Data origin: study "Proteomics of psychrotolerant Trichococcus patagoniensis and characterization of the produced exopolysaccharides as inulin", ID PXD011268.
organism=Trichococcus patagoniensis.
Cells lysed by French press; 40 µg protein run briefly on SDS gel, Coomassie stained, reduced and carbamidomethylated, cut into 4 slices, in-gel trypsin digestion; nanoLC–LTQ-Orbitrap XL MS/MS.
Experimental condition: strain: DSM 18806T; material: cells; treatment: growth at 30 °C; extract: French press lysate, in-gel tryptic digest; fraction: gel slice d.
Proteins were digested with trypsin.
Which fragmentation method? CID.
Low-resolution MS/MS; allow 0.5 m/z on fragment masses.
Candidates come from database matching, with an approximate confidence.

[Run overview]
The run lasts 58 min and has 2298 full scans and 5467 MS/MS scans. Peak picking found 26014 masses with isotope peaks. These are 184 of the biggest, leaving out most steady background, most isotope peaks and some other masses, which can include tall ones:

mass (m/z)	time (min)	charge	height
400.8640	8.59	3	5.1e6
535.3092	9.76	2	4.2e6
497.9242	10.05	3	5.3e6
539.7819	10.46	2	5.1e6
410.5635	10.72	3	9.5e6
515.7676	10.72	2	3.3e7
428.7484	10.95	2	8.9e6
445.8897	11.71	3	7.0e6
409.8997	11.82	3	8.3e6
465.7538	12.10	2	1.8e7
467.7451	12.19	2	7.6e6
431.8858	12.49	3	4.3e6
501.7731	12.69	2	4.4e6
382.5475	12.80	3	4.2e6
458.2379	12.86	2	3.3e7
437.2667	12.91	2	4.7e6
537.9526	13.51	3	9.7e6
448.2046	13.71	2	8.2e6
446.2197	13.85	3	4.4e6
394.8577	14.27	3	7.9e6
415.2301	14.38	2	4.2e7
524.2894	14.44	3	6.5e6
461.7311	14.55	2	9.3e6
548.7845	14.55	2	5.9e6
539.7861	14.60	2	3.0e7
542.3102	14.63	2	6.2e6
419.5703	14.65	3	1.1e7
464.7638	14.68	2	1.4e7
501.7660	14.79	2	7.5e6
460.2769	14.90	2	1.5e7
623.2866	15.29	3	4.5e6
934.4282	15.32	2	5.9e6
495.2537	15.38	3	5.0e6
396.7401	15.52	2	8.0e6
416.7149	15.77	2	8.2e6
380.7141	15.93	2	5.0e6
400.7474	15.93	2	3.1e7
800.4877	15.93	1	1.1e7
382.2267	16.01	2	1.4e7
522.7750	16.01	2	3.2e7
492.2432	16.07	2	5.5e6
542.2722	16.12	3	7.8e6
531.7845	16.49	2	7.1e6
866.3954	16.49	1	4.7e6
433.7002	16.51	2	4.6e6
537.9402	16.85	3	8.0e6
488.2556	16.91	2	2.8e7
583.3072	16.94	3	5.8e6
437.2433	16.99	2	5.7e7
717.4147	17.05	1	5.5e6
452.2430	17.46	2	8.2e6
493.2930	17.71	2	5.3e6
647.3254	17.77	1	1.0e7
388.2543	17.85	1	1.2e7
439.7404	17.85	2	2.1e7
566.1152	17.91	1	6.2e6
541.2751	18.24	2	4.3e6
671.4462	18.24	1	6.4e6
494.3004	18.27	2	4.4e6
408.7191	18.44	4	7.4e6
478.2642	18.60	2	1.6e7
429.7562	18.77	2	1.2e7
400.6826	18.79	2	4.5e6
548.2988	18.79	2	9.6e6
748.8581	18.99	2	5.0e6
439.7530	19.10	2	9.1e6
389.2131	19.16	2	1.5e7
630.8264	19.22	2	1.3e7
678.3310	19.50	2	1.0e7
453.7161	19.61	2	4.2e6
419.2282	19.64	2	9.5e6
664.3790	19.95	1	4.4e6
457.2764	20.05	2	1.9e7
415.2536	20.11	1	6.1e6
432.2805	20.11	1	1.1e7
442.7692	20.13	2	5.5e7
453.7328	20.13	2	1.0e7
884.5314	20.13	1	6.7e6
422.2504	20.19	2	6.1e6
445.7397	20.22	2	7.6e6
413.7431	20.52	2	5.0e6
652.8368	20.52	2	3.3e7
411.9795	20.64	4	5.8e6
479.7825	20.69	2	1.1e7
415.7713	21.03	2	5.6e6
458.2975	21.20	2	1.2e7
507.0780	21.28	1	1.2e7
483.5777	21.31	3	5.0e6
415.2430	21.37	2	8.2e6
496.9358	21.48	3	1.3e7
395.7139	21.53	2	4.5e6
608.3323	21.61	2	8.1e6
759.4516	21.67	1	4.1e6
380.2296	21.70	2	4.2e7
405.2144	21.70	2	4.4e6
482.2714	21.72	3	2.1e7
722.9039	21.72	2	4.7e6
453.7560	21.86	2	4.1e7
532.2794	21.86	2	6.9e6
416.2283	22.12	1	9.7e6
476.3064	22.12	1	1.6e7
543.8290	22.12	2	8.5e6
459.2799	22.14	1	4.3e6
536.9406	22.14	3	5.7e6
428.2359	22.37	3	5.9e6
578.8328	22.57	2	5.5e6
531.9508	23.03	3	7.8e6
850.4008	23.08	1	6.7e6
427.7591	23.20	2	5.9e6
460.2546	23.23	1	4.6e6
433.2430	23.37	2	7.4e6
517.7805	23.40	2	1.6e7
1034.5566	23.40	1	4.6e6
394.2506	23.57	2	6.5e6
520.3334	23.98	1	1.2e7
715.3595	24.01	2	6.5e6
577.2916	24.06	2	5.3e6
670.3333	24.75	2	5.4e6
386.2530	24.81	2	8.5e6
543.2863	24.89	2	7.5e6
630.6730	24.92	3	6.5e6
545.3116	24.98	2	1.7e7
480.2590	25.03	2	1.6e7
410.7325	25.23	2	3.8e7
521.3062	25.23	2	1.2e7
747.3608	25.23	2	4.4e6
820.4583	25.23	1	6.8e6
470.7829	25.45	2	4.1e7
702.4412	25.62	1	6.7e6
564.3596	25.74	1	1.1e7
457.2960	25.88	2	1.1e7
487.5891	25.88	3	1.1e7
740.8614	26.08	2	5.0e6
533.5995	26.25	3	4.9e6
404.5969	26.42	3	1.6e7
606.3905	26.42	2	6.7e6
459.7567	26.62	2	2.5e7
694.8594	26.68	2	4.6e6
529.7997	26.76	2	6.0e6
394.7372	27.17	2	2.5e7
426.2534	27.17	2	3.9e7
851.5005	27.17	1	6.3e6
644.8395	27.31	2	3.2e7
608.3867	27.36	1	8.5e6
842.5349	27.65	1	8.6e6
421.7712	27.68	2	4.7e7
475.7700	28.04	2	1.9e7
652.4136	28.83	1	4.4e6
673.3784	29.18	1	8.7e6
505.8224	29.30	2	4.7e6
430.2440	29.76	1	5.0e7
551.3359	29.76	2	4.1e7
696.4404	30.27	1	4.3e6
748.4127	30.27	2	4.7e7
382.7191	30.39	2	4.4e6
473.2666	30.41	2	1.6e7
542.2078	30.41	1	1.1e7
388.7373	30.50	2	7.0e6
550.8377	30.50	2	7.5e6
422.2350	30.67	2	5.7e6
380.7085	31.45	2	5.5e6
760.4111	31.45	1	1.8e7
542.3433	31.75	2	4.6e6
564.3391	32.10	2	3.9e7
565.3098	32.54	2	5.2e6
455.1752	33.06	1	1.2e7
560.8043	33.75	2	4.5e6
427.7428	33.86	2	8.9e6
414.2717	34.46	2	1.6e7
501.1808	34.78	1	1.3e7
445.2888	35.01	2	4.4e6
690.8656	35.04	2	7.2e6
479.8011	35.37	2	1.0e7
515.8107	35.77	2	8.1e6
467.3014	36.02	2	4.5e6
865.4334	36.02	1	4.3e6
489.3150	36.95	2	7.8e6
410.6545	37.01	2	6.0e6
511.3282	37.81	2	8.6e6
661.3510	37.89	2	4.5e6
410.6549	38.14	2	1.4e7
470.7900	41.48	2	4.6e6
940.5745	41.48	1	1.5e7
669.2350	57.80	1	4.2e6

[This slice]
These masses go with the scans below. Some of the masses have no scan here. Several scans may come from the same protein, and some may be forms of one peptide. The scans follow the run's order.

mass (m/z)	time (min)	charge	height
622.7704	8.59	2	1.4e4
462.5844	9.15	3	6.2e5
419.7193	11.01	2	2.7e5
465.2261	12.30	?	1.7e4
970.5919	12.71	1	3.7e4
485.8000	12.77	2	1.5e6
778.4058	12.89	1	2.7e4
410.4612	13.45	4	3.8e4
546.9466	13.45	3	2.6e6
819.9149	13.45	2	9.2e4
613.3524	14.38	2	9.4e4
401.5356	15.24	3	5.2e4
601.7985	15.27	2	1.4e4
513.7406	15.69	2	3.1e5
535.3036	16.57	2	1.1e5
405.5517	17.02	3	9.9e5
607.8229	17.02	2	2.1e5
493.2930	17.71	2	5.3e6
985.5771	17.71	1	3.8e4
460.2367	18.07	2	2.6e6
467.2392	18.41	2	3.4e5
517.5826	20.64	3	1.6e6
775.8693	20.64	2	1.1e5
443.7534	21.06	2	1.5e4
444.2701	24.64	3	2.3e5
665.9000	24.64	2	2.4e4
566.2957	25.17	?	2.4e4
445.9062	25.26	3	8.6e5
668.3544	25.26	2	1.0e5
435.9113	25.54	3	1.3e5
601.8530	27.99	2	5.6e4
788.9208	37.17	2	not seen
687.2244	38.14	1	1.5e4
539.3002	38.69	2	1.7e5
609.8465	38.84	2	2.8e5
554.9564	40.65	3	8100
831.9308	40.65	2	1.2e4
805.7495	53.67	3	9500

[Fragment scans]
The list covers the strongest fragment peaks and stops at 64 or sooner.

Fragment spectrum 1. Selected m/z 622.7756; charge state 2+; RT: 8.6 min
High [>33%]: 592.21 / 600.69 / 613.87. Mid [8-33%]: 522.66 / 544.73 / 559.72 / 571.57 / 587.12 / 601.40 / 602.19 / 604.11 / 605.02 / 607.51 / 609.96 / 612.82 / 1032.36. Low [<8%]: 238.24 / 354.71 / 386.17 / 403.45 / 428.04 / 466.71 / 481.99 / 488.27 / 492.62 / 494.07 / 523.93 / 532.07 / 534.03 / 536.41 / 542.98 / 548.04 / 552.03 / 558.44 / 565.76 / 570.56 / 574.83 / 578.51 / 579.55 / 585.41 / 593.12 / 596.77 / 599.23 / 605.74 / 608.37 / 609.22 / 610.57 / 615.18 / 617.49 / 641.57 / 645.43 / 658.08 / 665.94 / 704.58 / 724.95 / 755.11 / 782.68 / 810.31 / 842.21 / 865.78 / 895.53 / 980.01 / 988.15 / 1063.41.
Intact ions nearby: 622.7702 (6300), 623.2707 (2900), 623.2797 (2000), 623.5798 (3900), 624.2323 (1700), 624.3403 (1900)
Ranking: unassigned

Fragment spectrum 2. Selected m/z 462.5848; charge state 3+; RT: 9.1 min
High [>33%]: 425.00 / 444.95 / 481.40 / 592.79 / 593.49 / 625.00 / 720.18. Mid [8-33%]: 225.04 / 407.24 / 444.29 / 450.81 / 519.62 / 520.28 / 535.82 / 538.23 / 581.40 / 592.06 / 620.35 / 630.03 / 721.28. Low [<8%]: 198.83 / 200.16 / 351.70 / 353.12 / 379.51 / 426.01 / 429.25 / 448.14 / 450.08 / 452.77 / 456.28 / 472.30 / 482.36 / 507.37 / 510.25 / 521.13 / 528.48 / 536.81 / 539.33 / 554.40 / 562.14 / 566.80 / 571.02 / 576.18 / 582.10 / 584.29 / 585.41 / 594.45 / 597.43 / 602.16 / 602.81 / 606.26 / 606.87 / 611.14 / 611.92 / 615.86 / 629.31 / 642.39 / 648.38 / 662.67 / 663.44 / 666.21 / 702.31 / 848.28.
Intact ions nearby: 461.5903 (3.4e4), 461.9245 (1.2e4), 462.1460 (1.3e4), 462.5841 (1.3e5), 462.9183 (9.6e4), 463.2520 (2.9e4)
Ranking: {"HSAEIKGGTSSIAK": 0.99}
Ions assigned:
- 225.04: b2
- 425.00: b4 or y9^2
- 481.40: y10^2
- 519.62: b11-NH3^2 or b11-H2O^2
- 538.23: b5
- 539.33: b5 13C
- 581.40: y12^2
- 606.26: y6
- 620.35: b13^2
- 625.00: y13^2
- 666.21: b6
- 720.18: y8
- 721.28: y8 13C
- 848.28: y9

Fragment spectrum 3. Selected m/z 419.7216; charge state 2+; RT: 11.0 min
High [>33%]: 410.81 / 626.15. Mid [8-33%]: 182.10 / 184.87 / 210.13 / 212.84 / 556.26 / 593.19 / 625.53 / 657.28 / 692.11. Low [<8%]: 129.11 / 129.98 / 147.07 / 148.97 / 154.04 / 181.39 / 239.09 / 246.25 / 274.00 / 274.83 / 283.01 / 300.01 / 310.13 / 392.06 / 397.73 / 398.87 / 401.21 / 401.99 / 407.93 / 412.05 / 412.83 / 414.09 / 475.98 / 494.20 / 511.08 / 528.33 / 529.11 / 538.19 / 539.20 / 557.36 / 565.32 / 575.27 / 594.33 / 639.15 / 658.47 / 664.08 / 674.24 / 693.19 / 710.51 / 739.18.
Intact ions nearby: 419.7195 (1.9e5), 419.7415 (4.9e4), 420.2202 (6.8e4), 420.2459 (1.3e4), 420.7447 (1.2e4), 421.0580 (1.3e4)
Ranking: {"VISNDYK": 0.99}
Ions assigned:
- 129.98: y1-NH3
- 147.07: y1
- 184.87: a2
- 212.84: b2
- 310.13: y2
- 410.81: prec-H2O^2
- 511.08: b5-H2O
- 529.11: b5
- 626.15: y5
- 674.24: b6-H2O
- 692.11: b6
- 693.19: b6 13C
- 739.18: y6

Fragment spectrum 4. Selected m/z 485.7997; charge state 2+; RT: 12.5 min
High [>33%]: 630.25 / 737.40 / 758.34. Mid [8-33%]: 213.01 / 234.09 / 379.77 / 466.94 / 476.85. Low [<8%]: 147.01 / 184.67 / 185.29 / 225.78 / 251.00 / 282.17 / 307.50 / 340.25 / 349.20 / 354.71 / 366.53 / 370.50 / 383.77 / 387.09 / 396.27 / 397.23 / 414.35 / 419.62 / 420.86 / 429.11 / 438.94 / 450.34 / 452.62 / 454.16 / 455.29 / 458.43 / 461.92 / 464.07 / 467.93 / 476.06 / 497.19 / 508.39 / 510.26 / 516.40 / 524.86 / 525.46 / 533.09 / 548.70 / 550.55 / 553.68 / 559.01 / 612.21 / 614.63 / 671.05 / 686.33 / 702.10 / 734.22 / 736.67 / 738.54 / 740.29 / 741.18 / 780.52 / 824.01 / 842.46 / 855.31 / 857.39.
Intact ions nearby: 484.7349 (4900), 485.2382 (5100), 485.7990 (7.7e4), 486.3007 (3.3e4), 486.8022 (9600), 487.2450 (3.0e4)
Ranking: {"IVKPAIDSK": 0.99}
Ions assigned:
- 147.01: y1
- 213.01: b2
- 234.09: y2
- 379.77: y7^2
- 476.85: prec-H2O^2
- 612.21: y6-H2O
- 630.25: y6
- 737.40: b7
- 738.54: b7 13C
- 740.29: y7-H2O
- 741.18: y7-H2O 13C
- 758.34: y7

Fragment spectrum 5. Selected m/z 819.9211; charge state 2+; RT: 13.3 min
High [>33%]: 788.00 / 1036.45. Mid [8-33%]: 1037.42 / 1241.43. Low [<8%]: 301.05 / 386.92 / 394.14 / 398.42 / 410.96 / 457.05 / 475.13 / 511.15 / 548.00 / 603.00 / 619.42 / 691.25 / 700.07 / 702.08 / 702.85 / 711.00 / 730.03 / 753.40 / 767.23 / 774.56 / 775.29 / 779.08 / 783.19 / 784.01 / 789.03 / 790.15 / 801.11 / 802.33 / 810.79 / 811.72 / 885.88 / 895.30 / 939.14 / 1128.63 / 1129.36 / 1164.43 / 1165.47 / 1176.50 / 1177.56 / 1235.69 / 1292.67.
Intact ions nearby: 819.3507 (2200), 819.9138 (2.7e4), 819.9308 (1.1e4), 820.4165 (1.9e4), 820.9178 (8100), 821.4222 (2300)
Ranking: {"M(+15.99)AQGAKPGEGGQLPGPK": 0.99}
Ions assigned:
- 398.42: y4
- 457.05: b5-H2O
- 475.13: b5
- 753.40: y8
- 810.79: prec-H2O^2
- 1036.45: y11
- 1037.42: y11 13C
- 1164.43: y12
- 1165.47: y12 13C
- 1235.69: y13
- 1241.43: b13
- 1292.67: y14

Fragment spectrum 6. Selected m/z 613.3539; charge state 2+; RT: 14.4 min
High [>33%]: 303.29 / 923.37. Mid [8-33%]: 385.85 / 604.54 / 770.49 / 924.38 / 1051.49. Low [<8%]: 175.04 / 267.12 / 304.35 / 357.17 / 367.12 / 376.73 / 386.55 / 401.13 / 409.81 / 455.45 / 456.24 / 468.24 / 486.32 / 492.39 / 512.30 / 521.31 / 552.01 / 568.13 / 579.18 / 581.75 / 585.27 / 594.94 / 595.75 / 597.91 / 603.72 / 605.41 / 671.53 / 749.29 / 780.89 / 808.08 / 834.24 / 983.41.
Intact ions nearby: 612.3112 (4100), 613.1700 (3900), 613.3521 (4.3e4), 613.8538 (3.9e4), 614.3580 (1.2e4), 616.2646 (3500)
Ranking: {"IAGVDVPRDKR": 0.99}
Ions assigned:
- 303.29: y2
- 385.85: y6^2
- 456.24: b5
- 521.31: y9^2
- 604.54: prec-H2O^2
- 770.49: y6
- 923.37: b9
- 924.38: b9 13C
- 1051.49: b10

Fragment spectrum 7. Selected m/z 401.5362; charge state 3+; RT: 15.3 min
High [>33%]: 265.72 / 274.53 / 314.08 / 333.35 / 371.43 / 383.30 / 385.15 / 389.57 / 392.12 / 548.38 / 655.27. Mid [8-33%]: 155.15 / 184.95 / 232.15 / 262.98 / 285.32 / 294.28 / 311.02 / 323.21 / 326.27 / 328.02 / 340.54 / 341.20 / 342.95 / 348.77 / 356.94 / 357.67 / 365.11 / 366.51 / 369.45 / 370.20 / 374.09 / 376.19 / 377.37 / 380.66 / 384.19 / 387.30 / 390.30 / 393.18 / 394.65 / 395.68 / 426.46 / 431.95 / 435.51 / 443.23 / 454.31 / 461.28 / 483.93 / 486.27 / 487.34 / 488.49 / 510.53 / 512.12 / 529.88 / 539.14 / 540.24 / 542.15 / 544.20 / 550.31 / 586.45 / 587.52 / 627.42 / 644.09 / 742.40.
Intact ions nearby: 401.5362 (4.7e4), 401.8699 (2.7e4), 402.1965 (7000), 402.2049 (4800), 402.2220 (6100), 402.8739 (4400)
Ranking: {"FHADAISQTGR": 0.99}
Ions assigned:
- 232.15: y2
- 274.53: y5^2
- 285.32: b2
- 328.02: b6^2 or a3
- 333.35: y3
- 461.28: y4
- 486.27: b9^2
- 548.38: y5
- 655.27: b6
- 742.40: b7

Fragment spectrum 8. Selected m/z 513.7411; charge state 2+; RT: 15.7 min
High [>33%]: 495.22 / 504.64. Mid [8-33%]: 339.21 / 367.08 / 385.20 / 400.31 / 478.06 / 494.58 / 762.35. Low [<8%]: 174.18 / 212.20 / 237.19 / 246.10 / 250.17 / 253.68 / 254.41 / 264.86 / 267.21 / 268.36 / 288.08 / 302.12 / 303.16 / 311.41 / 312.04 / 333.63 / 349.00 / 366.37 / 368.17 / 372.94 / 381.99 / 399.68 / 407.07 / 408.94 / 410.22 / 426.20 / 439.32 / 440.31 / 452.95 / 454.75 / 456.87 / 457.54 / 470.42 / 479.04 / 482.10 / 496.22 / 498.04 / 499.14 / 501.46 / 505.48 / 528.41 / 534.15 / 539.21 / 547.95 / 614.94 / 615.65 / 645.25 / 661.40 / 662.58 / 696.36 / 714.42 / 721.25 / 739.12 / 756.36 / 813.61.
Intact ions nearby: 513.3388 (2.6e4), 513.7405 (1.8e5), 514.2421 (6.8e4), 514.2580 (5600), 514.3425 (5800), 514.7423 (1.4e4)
Ranking: {"TYTEEDIR": 0.75}
Ions assigned:
- 237.19: a2
- 264.86: b2
- 288.08: y2
- 385.20: y3-H2O
- 495.22: b4
- 496.22: b4 13C
- 504.64: prec-H2O^2
- 721.25: b6-H2O
- 739.12: b6
- 762.35: y6

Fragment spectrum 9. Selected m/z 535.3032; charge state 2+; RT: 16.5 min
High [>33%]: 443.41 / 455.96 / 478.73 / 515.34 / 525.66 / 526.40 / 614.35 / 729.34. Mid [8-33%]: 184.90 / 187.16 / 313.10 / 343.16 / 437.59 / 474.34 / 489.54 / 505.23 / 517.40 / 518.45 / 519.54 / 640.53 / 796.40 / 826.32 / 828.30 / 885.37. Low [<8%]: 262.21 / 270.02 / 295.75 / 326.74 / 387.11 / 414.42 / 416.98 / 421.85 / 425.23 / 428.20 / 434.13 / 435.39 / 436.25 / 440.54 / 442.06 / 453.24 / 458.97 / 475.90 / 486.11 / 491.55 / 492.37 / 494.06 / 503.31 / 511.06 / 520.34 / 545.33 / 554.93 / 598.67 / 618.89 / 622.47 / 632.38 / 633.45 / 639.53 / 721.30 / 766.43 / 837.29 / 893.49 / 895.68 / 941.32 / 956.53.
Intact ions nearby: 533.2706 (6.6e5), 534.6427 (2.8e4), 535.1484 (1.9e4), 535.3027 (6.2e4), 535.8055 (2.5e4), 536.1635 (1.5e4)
Relative to scan 6, the neutral mass is about 156.10 Da lighter. The peaks in common include that scan's b5. Shifted by that mass, divided by the ion's charge: that scan's y6 to 614.35 (y5 here), y9^2 to 443.41 (y8^2 here).
Ranking: {"IAGVDVPRDK": 0.99}
Ions assigned:
- 184.90: b2
- 262.21: y2
- 313.10: a4
- 428.20: a5
- 443.41: y8^2
- 455.96: b5
- 478.73: y9^2
- 515.34: y4
- 526.40: prec-H2O^2
- 614.35: y5
- 729.34: y6
- 828.30: y7
- 885.37: y8
- 956.53: y9

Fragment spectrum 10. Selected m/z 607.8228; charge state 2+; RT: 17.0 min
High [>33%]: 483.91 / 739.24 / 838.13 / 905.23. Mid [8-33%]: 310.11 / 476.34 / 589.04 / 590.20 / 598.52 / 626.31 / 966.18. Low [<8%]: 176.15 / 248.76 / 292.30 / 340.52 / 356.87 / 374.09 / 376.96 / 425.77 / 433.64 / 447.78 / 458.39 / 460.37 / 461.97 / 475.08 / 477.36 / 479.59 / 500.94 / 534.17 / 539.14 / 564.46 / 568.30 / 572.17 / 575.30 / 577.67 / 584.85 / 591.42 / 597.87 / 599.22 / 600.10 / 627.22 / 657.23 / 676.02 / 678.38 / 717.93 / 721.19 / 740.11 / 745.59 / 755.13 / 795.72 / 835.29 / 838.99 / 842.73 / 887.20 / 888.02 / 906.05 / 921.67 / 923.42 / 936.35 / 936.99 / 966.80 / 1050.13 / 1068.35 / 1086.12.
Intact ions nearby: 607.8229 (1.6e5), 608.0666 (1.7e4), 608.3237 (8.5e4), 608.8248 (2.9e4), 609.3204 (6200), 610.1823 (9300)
Relative to scan 3, this peptide measures about 376.20 Da heavier. Shared peaks include that scan's y2, y5 and y6. Moved by the same mass: that scan's b2 to 589.04 (b5 here), b5 to 905.23 (b8 here), b6 to 1068.35 (b9 here).
Ranking: {"FTKVISNDYK": 0.99}
Ions assigned:
- 310.11: y2
- 376.96: b3
- 476.34: b4
- 477.36: b4 13C
- 483.91: y8^2
- 534.17: y9^2
- 539.14: y4
- 572.17: b5-NH3
- 589.04: b5
- 598.52: prec-H2O^2
- 626.31: y5
- 627.22: y5 13C
- 721.19: y6-H2O
- 739.24: y6
- 740.11: y6 13C
- 838.13: y7
- 838.99: y7 13C
- 887.20: b8-H2O
- 905.23: b8
- 906.05: b8 13C
- 966.18: y8
- 1068.35: b9

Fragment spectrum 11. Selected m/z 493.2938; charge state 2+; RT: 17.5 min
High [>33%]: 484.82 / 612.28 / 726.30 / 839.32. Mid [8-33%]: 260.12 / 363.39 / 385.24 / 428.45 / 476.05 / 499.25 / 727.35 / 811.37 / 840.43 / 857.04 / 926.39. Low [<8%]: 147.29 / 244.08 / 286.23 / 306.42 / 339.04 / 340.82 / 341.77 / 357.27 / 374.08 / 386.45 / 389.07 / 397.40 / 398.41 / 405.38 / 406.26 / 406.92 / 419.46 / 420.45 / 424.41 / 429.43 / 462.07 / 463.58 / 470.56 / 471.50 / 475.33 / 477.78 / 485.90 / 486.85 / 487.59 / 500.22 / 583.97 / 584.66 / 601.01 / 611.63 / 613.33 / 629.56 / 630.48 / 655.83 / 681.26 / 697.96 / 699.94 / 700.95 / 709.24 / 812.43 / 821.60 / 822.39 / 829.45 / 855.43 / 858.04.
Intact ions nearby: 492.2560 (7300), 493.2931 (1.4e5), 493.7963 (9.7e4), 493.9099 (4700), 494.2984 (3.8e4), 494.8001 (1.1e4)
Ranking: {"REVNLNIK": 0.99}
Ions assigned:
- 260.12: y2
- 374.08: y3
- 385.24: b3
- 499.25: b4
- 500.22: b4 13C
- 612.28: b5
- 613.33: b5 13C
- 709.24: b6-NH3
- 726.30: b6
- 727.35: b6 13C
- 811.37: y7-H2O or a7
- 829.45: y7
- 839.32: b7
- 840.43: b7 13C

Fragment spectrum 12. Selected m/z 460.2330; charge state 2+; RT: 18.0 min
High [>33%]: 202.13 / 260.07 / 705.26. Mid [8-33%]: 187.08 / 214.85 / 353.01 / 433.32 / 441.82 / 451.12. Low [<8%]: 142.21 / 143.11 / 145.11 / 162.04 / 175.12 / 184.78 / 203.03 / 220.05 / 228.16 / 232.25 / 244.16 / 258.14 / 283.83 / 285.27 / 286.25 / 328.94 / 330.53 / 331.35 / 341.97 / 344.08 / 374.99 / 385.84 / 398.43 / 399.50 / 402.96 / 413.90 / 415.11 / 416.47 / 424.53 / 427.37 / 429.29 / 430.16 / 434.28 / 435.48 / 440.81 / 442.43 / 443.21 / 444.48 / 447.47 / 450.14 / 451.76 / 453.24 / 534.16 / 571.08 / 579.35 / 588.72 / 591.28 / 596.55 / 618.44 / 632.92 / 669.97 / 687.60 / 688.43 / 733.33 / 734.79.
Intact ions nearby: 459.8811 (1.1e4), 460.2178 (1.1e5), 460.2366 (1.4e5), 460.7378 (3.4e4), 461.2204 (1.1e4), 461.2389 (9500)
Ranking: {"TINEMVGR": 0.80}
Ions assigned:
- 175.12: y1
- 187.08: a2
- 214.85: b2
- 232.25: y2
- 331.35: y3
- 353.01: y6^2
- 451.12: prec-H2O^2
- 591.28: y5
- 705.26: y6

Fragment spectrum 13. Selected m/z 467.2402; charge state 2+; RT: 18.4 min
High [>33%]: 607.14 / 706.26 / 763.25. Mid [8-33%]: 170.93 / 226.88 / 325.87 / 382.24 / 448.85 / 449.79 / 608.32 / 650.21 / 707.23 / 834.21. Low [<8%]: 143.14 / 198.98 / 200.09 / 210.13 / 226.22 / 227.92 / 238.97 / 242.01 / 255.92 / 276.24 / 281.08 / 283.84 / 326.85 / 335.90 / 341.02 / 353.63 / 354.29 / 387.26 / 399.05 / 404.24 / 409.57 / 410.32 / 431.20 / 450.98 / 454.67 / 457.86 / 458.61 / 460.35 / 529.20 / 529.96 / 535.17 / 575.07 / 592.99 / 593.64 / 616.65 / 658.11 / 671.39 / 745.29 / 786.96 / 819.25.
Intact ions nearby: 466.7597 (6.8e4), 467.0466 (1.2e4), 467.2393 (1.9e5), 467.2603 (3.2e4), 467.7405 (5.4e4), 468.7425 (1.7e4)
Ranking: {"VALDMQEK": 0.99}
Ions assigned:
- 143.14: a2
- 170.93: b2
- 255.92: a3
- 325.87: y5^2
- 382.24: y6^2
- 399.05: b4
- 404.24: y3
- 535.17: y4
- 650.21: y5
- 763.25: y6
- 834.21: y7

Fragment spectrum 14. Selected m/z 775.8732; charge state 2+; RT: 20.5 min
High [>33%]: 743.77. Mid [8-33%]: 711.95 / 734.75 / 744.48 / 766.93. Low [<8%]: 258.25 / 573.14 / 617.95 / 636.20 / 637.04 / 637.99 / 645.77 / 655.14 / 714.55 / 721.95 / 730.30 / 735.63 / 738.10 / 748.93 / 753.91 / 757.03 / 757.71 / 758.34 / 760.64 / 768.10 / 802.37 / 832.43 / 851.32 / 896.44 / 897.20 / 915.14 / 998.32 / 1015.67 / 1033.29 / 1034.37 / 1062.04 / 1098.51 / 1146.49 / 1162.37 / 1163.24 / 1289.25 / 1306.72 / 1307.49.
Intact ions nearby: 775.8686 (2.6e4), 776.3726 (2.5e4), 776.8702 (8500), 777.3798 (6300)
Ranking: {"M(+15.99)LQEHM(+15.99)IFTGSPK": 0.99}
Ions assigned:
- 637.04: b5-H2O
- 766.93: prec-H2O^2
- 802.37: b6
- 915.14: b7
- 1033.29: y9
- 1034.37: y9 13C
- 1162.37: y10
- 1289.25: b11-H2O
- 1307.49: b11

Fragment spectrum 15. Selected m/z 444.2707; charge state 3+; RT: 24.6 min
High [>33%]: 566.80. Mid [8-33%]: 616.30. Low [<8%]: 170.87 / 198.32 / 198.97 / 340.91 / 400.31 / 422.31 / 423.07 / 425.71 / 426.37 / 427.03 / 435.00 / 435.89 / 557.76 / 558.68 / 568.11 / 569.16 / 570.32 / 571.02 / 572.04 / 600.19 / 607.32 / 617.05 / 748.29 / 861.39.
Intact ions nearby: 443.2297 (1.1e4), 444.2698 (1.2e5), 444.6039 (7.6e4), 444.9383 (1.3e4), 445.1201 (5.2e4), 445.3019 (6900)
Ranking: {"VVGTIIGSEISKK": 0.90}
Ions assigned:
- 198.97: b2
- 557.76: y11-H2O^2
- 566.80: y11^2
- 616.30: y12^2
- 748.29: y7
- 861.39: y8

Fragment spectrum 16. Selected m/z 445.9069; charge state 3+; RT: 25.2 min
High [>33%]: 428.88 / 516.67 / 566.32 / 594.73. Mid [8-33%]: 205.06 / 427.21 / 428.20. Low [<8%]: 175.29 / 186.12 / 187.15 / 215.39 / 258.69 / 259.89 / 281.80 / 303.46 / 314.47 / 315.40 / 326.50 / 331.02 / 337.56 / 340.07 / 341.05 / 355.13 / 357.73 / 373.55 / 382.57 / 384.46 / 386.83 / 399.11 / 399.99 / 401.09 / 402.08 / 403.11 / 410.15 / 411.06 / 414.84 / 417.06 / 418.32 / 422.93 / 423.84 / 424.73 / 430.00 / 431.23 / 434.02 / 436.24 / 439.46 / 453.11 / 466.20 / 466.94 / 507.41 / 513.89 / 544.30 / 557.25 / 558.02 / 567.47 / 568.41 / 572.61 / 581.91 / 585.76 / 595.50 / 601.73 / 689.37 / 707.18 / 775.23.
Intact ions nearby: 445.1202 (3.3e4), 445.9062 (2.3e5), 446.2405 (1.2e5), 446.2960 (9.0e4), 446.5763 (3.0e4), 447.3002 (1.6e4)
Ranking: {"FGVTSHYLVNAK": 0.99}
Ions assigned:
- 205.06: b2
- 431.23: y4
- 516.67: y9^2
- 544.30: y5
- 566.32: y10^2
- 594.73: y11^2

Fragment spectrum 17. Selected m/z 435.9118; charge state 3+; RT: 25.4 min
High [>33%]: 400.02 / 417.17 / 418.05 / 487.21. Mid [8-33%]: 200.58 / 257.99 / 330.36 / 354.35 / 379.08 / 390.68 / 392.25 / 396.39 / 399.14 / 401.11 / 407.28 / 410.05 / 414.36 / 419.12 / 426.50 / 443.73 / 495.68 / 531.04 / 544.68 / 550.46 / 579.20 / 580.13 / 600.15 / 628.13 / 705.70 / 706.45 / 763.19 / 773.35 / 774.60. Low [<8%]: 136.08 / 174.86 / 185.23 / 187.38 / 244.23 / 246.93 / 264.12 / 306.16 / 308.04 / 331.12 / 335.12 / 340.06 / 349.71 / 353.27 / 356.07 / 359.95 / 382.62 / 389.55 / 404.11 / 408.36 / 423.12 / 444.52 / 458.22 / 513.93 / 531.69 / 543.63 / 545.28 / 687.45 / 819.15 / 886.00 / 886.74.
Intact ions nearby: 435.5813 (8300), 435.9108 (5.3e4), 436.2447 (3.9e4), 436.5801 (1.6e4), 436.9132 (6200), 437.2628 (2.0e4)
Ranking: {"FGKPIYLPNEK": 0.90}
Ions assigned:
- 136.08: imm Y
- 244.23: y4^2
- 410.05: b7^2
- 487.21: y4
- 600.15: y5
- 706.45: b6
- 763.19: y6

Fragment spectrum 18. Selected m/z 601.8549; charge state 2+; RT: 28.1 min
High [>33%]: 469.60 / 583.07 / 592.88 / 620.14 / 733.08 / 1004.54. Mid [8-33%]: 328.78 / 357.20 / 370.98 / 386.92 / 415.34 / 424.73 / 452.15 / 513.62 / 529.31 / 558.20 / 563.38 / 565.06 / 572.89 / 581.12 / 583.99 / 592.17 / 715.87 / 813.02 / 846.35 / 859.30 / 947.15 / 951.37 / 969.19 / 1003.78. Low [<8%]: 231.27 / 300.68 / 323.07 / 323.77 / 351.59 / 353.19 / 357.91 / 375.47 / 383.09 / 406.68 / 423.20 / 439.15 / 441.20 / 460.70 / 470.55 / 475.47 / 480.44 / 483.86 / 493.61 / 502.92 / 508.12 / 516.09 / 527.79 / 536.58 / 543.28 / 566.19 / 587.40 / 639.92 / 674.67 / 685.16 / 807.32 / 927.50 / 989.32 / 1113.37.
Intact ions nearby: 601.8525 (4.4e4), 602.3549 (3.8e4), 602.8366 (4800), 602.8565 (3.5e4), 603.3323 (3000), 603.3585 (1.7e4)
Ranking: {"VVGTIIGSEISK": 0.99}
Ions assigned:
- 357.20: b4
- 452.15: b5-H2O
- 563.38: y5
- 583.07: b6
- 583.99: b6 13C
- 592.88: prec-H2O^2
- 620.14: y6
- 733.08: y7
- 846.35: y8
- 947.15: y9
- 951.37: b10-H2O
- 969.19: b10
- 1004.54: y10

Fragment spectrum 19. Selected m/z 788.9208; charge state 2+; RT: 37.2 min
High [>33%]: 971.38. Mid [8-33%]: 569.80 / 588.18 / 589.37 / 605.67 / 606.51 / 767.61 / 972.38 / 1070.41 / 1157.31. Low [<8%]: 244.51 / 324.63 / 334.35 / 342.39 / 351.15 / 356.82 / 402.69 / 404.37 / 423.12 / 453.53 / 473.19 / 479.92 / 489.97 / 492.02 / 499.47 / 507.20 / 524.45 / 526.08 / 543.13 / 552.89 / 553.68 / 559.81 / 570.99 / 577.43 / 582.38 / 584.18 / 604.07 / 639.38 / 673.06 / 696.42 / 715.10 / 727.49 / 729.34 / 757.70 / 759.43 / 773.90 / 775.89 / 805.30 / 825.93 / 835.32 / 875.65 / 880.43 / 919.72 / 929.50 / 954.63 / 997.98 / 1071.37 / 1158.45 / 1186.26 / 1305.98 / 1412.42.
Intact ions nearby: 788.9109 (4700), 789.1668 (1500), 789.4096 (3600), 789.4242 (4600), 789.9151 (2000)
Ranking: none found

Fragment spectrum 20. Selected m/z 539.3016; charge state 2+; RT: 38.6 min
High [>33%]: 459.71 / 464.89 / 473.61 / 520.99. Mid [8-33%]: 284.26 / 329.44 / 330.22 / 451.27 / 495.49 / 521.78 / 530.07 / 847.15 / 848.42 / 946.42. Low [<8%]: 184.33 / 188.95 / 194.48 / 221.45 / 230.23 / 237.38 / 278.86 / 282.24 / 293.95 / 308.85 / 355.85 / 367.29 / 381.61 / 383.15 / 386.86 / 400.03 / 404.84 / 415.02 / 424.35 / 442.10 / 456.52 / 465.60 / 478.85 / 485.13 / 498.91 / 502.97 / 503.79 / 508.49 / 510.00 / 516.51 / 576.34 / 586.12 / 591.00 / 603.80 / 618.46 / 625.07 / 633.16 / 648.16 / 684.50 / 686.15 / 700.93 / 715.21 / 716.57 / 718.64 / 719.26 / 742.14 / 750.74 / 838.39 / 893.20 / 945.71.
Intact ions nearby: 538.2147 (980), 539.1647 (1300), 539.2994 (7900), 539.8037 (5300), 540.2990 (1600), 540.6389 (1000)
Ranking: {"TQDFLNKVL": 0.95}
Ions assigned:
- 464.89: b8-H2O^2
- 473.61: b8^2 or y4
- 530.07: prec-H2O^2
- 719.26: b6
- 847.15: b7
- 848.42: y7
- 946.42: b8

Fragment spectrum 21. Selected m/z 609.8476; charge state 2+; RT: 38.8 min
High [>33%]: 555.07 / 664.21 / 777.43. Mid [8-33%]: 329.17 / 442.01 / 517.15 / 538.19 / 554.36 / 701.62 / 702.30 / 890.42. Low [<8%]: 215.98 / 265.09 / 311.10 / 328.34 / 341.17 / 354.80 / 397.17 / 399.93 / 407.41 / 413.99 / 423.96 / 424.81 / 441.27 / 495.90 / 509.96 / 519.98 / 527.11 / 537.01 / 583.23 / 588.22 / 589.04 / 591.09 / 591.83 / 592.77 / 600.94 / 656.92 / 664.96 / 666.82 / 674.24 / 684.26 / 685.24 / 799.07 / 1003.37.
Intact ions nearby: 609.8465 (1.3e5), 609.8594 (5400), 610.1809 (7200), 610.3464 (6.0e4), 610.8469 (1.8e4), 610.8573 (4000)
Ranking: {"TNLLIFPTGSR": 0.99}
Ions assigned:
- 215.98: b2
- 329.17: b3
- 423.96: b4-H2O
- 442.01: b4
- 517.15: y5
- 538.19: b5-NH3
- 555.07: b5
- 600.94: prec-H2O^2
- 664.21: y6
- 674.24: a6
- 684.26: b6-H2O
- 685.24: b6-NH3
- 702.30: b6
- 777.43: y7
- 890.42: y8
- 1003.37: y9

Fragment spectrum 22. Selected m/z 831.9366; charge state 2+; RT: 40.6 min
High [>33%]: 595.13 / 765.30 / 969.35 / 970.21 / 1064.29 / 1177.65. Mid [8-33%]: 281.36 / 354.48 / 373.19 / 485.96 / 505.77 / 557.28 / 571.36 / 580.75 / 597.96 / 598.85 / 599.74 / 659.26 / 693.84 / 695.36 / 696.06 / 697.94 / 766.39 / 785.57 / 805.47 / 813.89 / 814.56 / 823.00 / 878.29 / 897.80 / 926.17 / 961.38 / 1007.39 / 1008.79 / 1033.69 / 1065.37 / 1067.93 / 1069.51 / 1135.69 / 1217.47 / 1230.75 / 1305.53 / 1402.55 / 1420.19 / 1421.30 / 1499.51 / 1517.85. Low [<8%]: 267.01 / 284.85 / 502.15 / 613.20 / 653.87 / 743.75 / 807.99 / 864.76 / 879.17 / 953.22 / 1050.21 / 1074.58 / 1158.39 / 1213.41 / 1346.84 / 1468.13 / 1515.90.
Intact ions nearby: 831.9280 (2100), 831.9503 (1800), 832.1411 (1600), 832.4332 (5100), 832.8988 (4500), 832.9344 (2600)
Ranking: {"IEDQLGELAVYDGLK": 0.99}
Ions assigned:
- 485.96: b4
- 595.13: y5
- 765.30: y7
- 766.39: y7 13C
- 823.00: prec-H2O^2
- 878.29: y8
- 879.17: y8 13C
- 969.35: b9
- 1007.39: y9
- 1050.21: b10-H2O
- 1064.29: y10
- 1065.37: y10 13C
- 1177.65: y11
- 1213.41: b11-H2O
- 1305.53: y12
- 1402.55: y13-H2O
- 1499.51: b14-NH3

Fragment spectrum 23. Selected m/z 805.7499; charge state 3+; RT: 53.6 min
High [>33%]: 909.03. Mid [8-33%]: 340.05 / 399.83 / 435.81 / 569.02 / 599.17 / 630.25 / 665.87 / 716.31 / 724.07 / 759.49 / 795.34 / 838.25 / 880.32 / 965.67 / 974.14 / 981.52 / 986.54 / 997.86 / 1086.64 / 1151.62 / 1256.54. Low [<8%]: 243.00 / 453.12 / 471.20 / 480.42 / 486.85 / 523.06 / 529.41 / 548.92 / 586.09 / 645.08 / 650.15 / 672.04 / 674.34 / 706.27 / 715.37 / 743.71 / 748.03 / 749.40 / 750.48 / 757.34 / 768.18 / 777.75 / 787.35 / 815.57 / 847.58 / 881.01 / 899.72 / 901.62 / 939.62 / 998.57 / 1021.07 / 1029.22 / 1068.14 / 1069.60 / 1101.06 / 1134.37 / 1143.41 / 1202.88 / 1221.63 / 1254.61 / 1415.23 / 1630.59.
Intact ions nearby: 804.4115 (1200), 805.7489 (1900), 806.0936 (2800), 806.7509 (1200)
Ranking: {"IEDQLGELAVYDGLKSFYNLK": 0.90}
Ions assigned:
- 340.05: b3-H2O
- 599.17: b5
- 724.07: y12^2
- 757.34: a7
- 759.49: y13^2
- 880.32: y15^2 or b8-H2O
- 909.03: y16^2
- 965.67: y17^2
- 1069.60: y9
- 1151.62: y20^2

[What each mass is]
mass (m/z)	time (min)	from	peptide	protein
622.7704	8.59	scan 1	unlabelled	-
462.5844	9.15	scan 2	HSAEIKGGTSSIAK	1-acyl-sn-glycerol-3-phosphate acyltransferase (A0A2T5IKB8)
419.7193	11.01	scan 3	VISNDYK	Glutamate synthase (NADH) large subunit (A0A2T5IMV9)
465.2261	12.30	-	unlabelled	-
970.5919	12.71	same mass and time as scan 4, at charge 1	IVKPAIDSK	Glutamate synthase (NADH) large subunit (A0A2T5IMV9)
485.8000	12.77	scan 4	IVKPAIDSK	Glutamate synthase (NADH) large subunit (A0A2T5IMV9)
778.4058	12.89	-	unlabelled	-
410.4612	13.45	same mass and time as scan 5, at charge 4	M(+15.99)AQGAKPGEGGQLPGPK	Glutamate synthase (NADH) large subunit (A0A2T5IMV9)
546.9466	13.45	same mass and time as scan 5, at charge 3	M(+15.99)AQGAKPGEGGQLPGPK	Glutamate synthase (NADH) large subunit (A0A2T5IMV9)
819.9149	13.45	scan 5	M(+15.99)AQGAKPGEGGQLPGPK	Glutamate synthase (NADH) large subunit (A0A2T5IMV9)
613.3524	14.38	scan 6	IAGVDVPRDKR	rpsM
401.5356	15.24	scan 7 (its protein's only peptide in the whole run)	FHADAISQTGR	gyrA (rests on one peptide)
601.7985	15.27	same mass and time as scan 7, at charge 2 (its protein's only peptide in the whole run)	FHADAISQTGR	gyrA (rests on one peptide)
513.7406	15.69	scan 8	TYTEEDIR (uncertain)	Formate acetyltransferase (A0A2T5IM95), if the peptide is right
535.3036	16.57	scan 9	IAGVDVPRDK	rpsM
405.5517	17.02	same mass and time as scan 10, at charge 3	FTKVISNDYK	Glutamate synthase (NADH) large subunit (A0A2T5IMV9)
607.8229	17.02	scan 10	FTKVISNDYK	Glutamate synthase (NADH) large subunit (A0A2T5IMV9)
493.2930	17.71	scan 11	REVNLNIK	rpsM
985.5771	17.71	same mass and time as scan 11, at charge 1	REVNLNIK	rpsM
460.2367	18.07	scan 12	TINEMVGR (uncertain)	Glutamate synthase (NADH) large subunit (A0A2T5IMV9), if the peptide is right
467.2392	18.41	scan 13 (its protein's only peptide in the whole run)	VALDMQEK	PadR family transcriptional regulator PadR (A0A2T5IKI8) (rests on one peptide)
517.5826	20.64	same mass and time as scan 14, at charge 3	M(+15.99)LQEHM(+15.99)IFTGSPK	Glutamate synthase (NADH) large subunit (A0A2T5IMV9)
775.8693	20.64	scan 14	M(+15.99)LQEHM(+15.99)IFTGSPK	Glutamate synthase (NADH) large subunit (A0A2T5IMV9)
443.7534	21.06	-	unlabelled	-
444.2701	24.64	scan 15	VVGTIIGSEISKK	Glutamate synthase (NADH) large subunit (A0A2T5IMV9)
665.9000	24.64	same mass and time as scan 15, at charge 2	VVGTIIGSEISKK	Glutamate synthase (NADH) large subunit (A0A2T5IMV9)
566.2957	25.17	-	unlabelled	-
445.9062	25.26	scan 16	FGVTSHYLVNAK	Glutamate synthase (NADH) large subunit (A0A2T5IMV9)
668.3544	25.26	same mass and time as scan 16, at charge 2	FGVTSHYLVNAK	Glutamate synthase (NADH) large subunit (A0A2T5IMV9)
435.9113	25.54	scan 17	FGKPIYLPNEK	1-acyl-sn-glycerol-3-phosphate acyltransferase (A0A2T5IKB8)
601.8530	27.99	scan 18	VVGTIIGSEISK	Glutamate synthase (NADH) large subunit (A0A2T5IMV9)
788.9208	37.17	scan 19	unlabelled	-
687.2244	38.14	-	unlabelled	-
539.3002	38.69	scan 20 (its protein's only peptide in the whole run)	TQDFLNKVL	Amino acid ABC transporter ATP-binding protein (PAAT family) (A0A2T5IBQ3) (rests on one peptide)
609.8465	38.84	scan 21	TNLLIFPTGSR	1-acyl-sn-glycerol-3-phosphate acyltransferase (A0A2T5IKB8)
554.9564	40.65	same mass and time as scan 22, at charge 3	IEDQLGELAVYDGLK	eno
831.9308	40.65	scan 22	IEDQLGELAVYDGLK	eno
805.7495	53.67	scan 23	IEDQLGELAVYDGLKSFYNLK	eno

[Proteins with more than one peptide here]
- Scans 2, 17 and 21: 3 peptides of 1-acyl-sn-glycerol-3-phosphate acyltransferase (C8U37_10917, A0A2T5IKB8). These scans cover residues 107-131 and 161-171 of its 205 residues.
- Scans 3, 4, 5, 10, 14, 15, 16 and 18: 8 peptides of Glutamate synthase (NADH) large subunit (C8U37_10539, A0A2T5IMV9). These scans cover residues 943-954, 960-976, 1249-1257, 1272-1284, 1455-1467 and 1482-1491 of its 1525 residues. Scan 12 may belong here too.
- Scans 6, 9 and 11: 3 peptides of Small ribosomal subunit protein uS13 (rpsM, A0A2T5IP93). These scans cover residues 4-14 and 71-78 of its 121 residues.
- Scans 22 and 23: 2 peptides of Enolase (eno, A0A2T5IN80). These scans cover residues 410-430 of its 432 residues.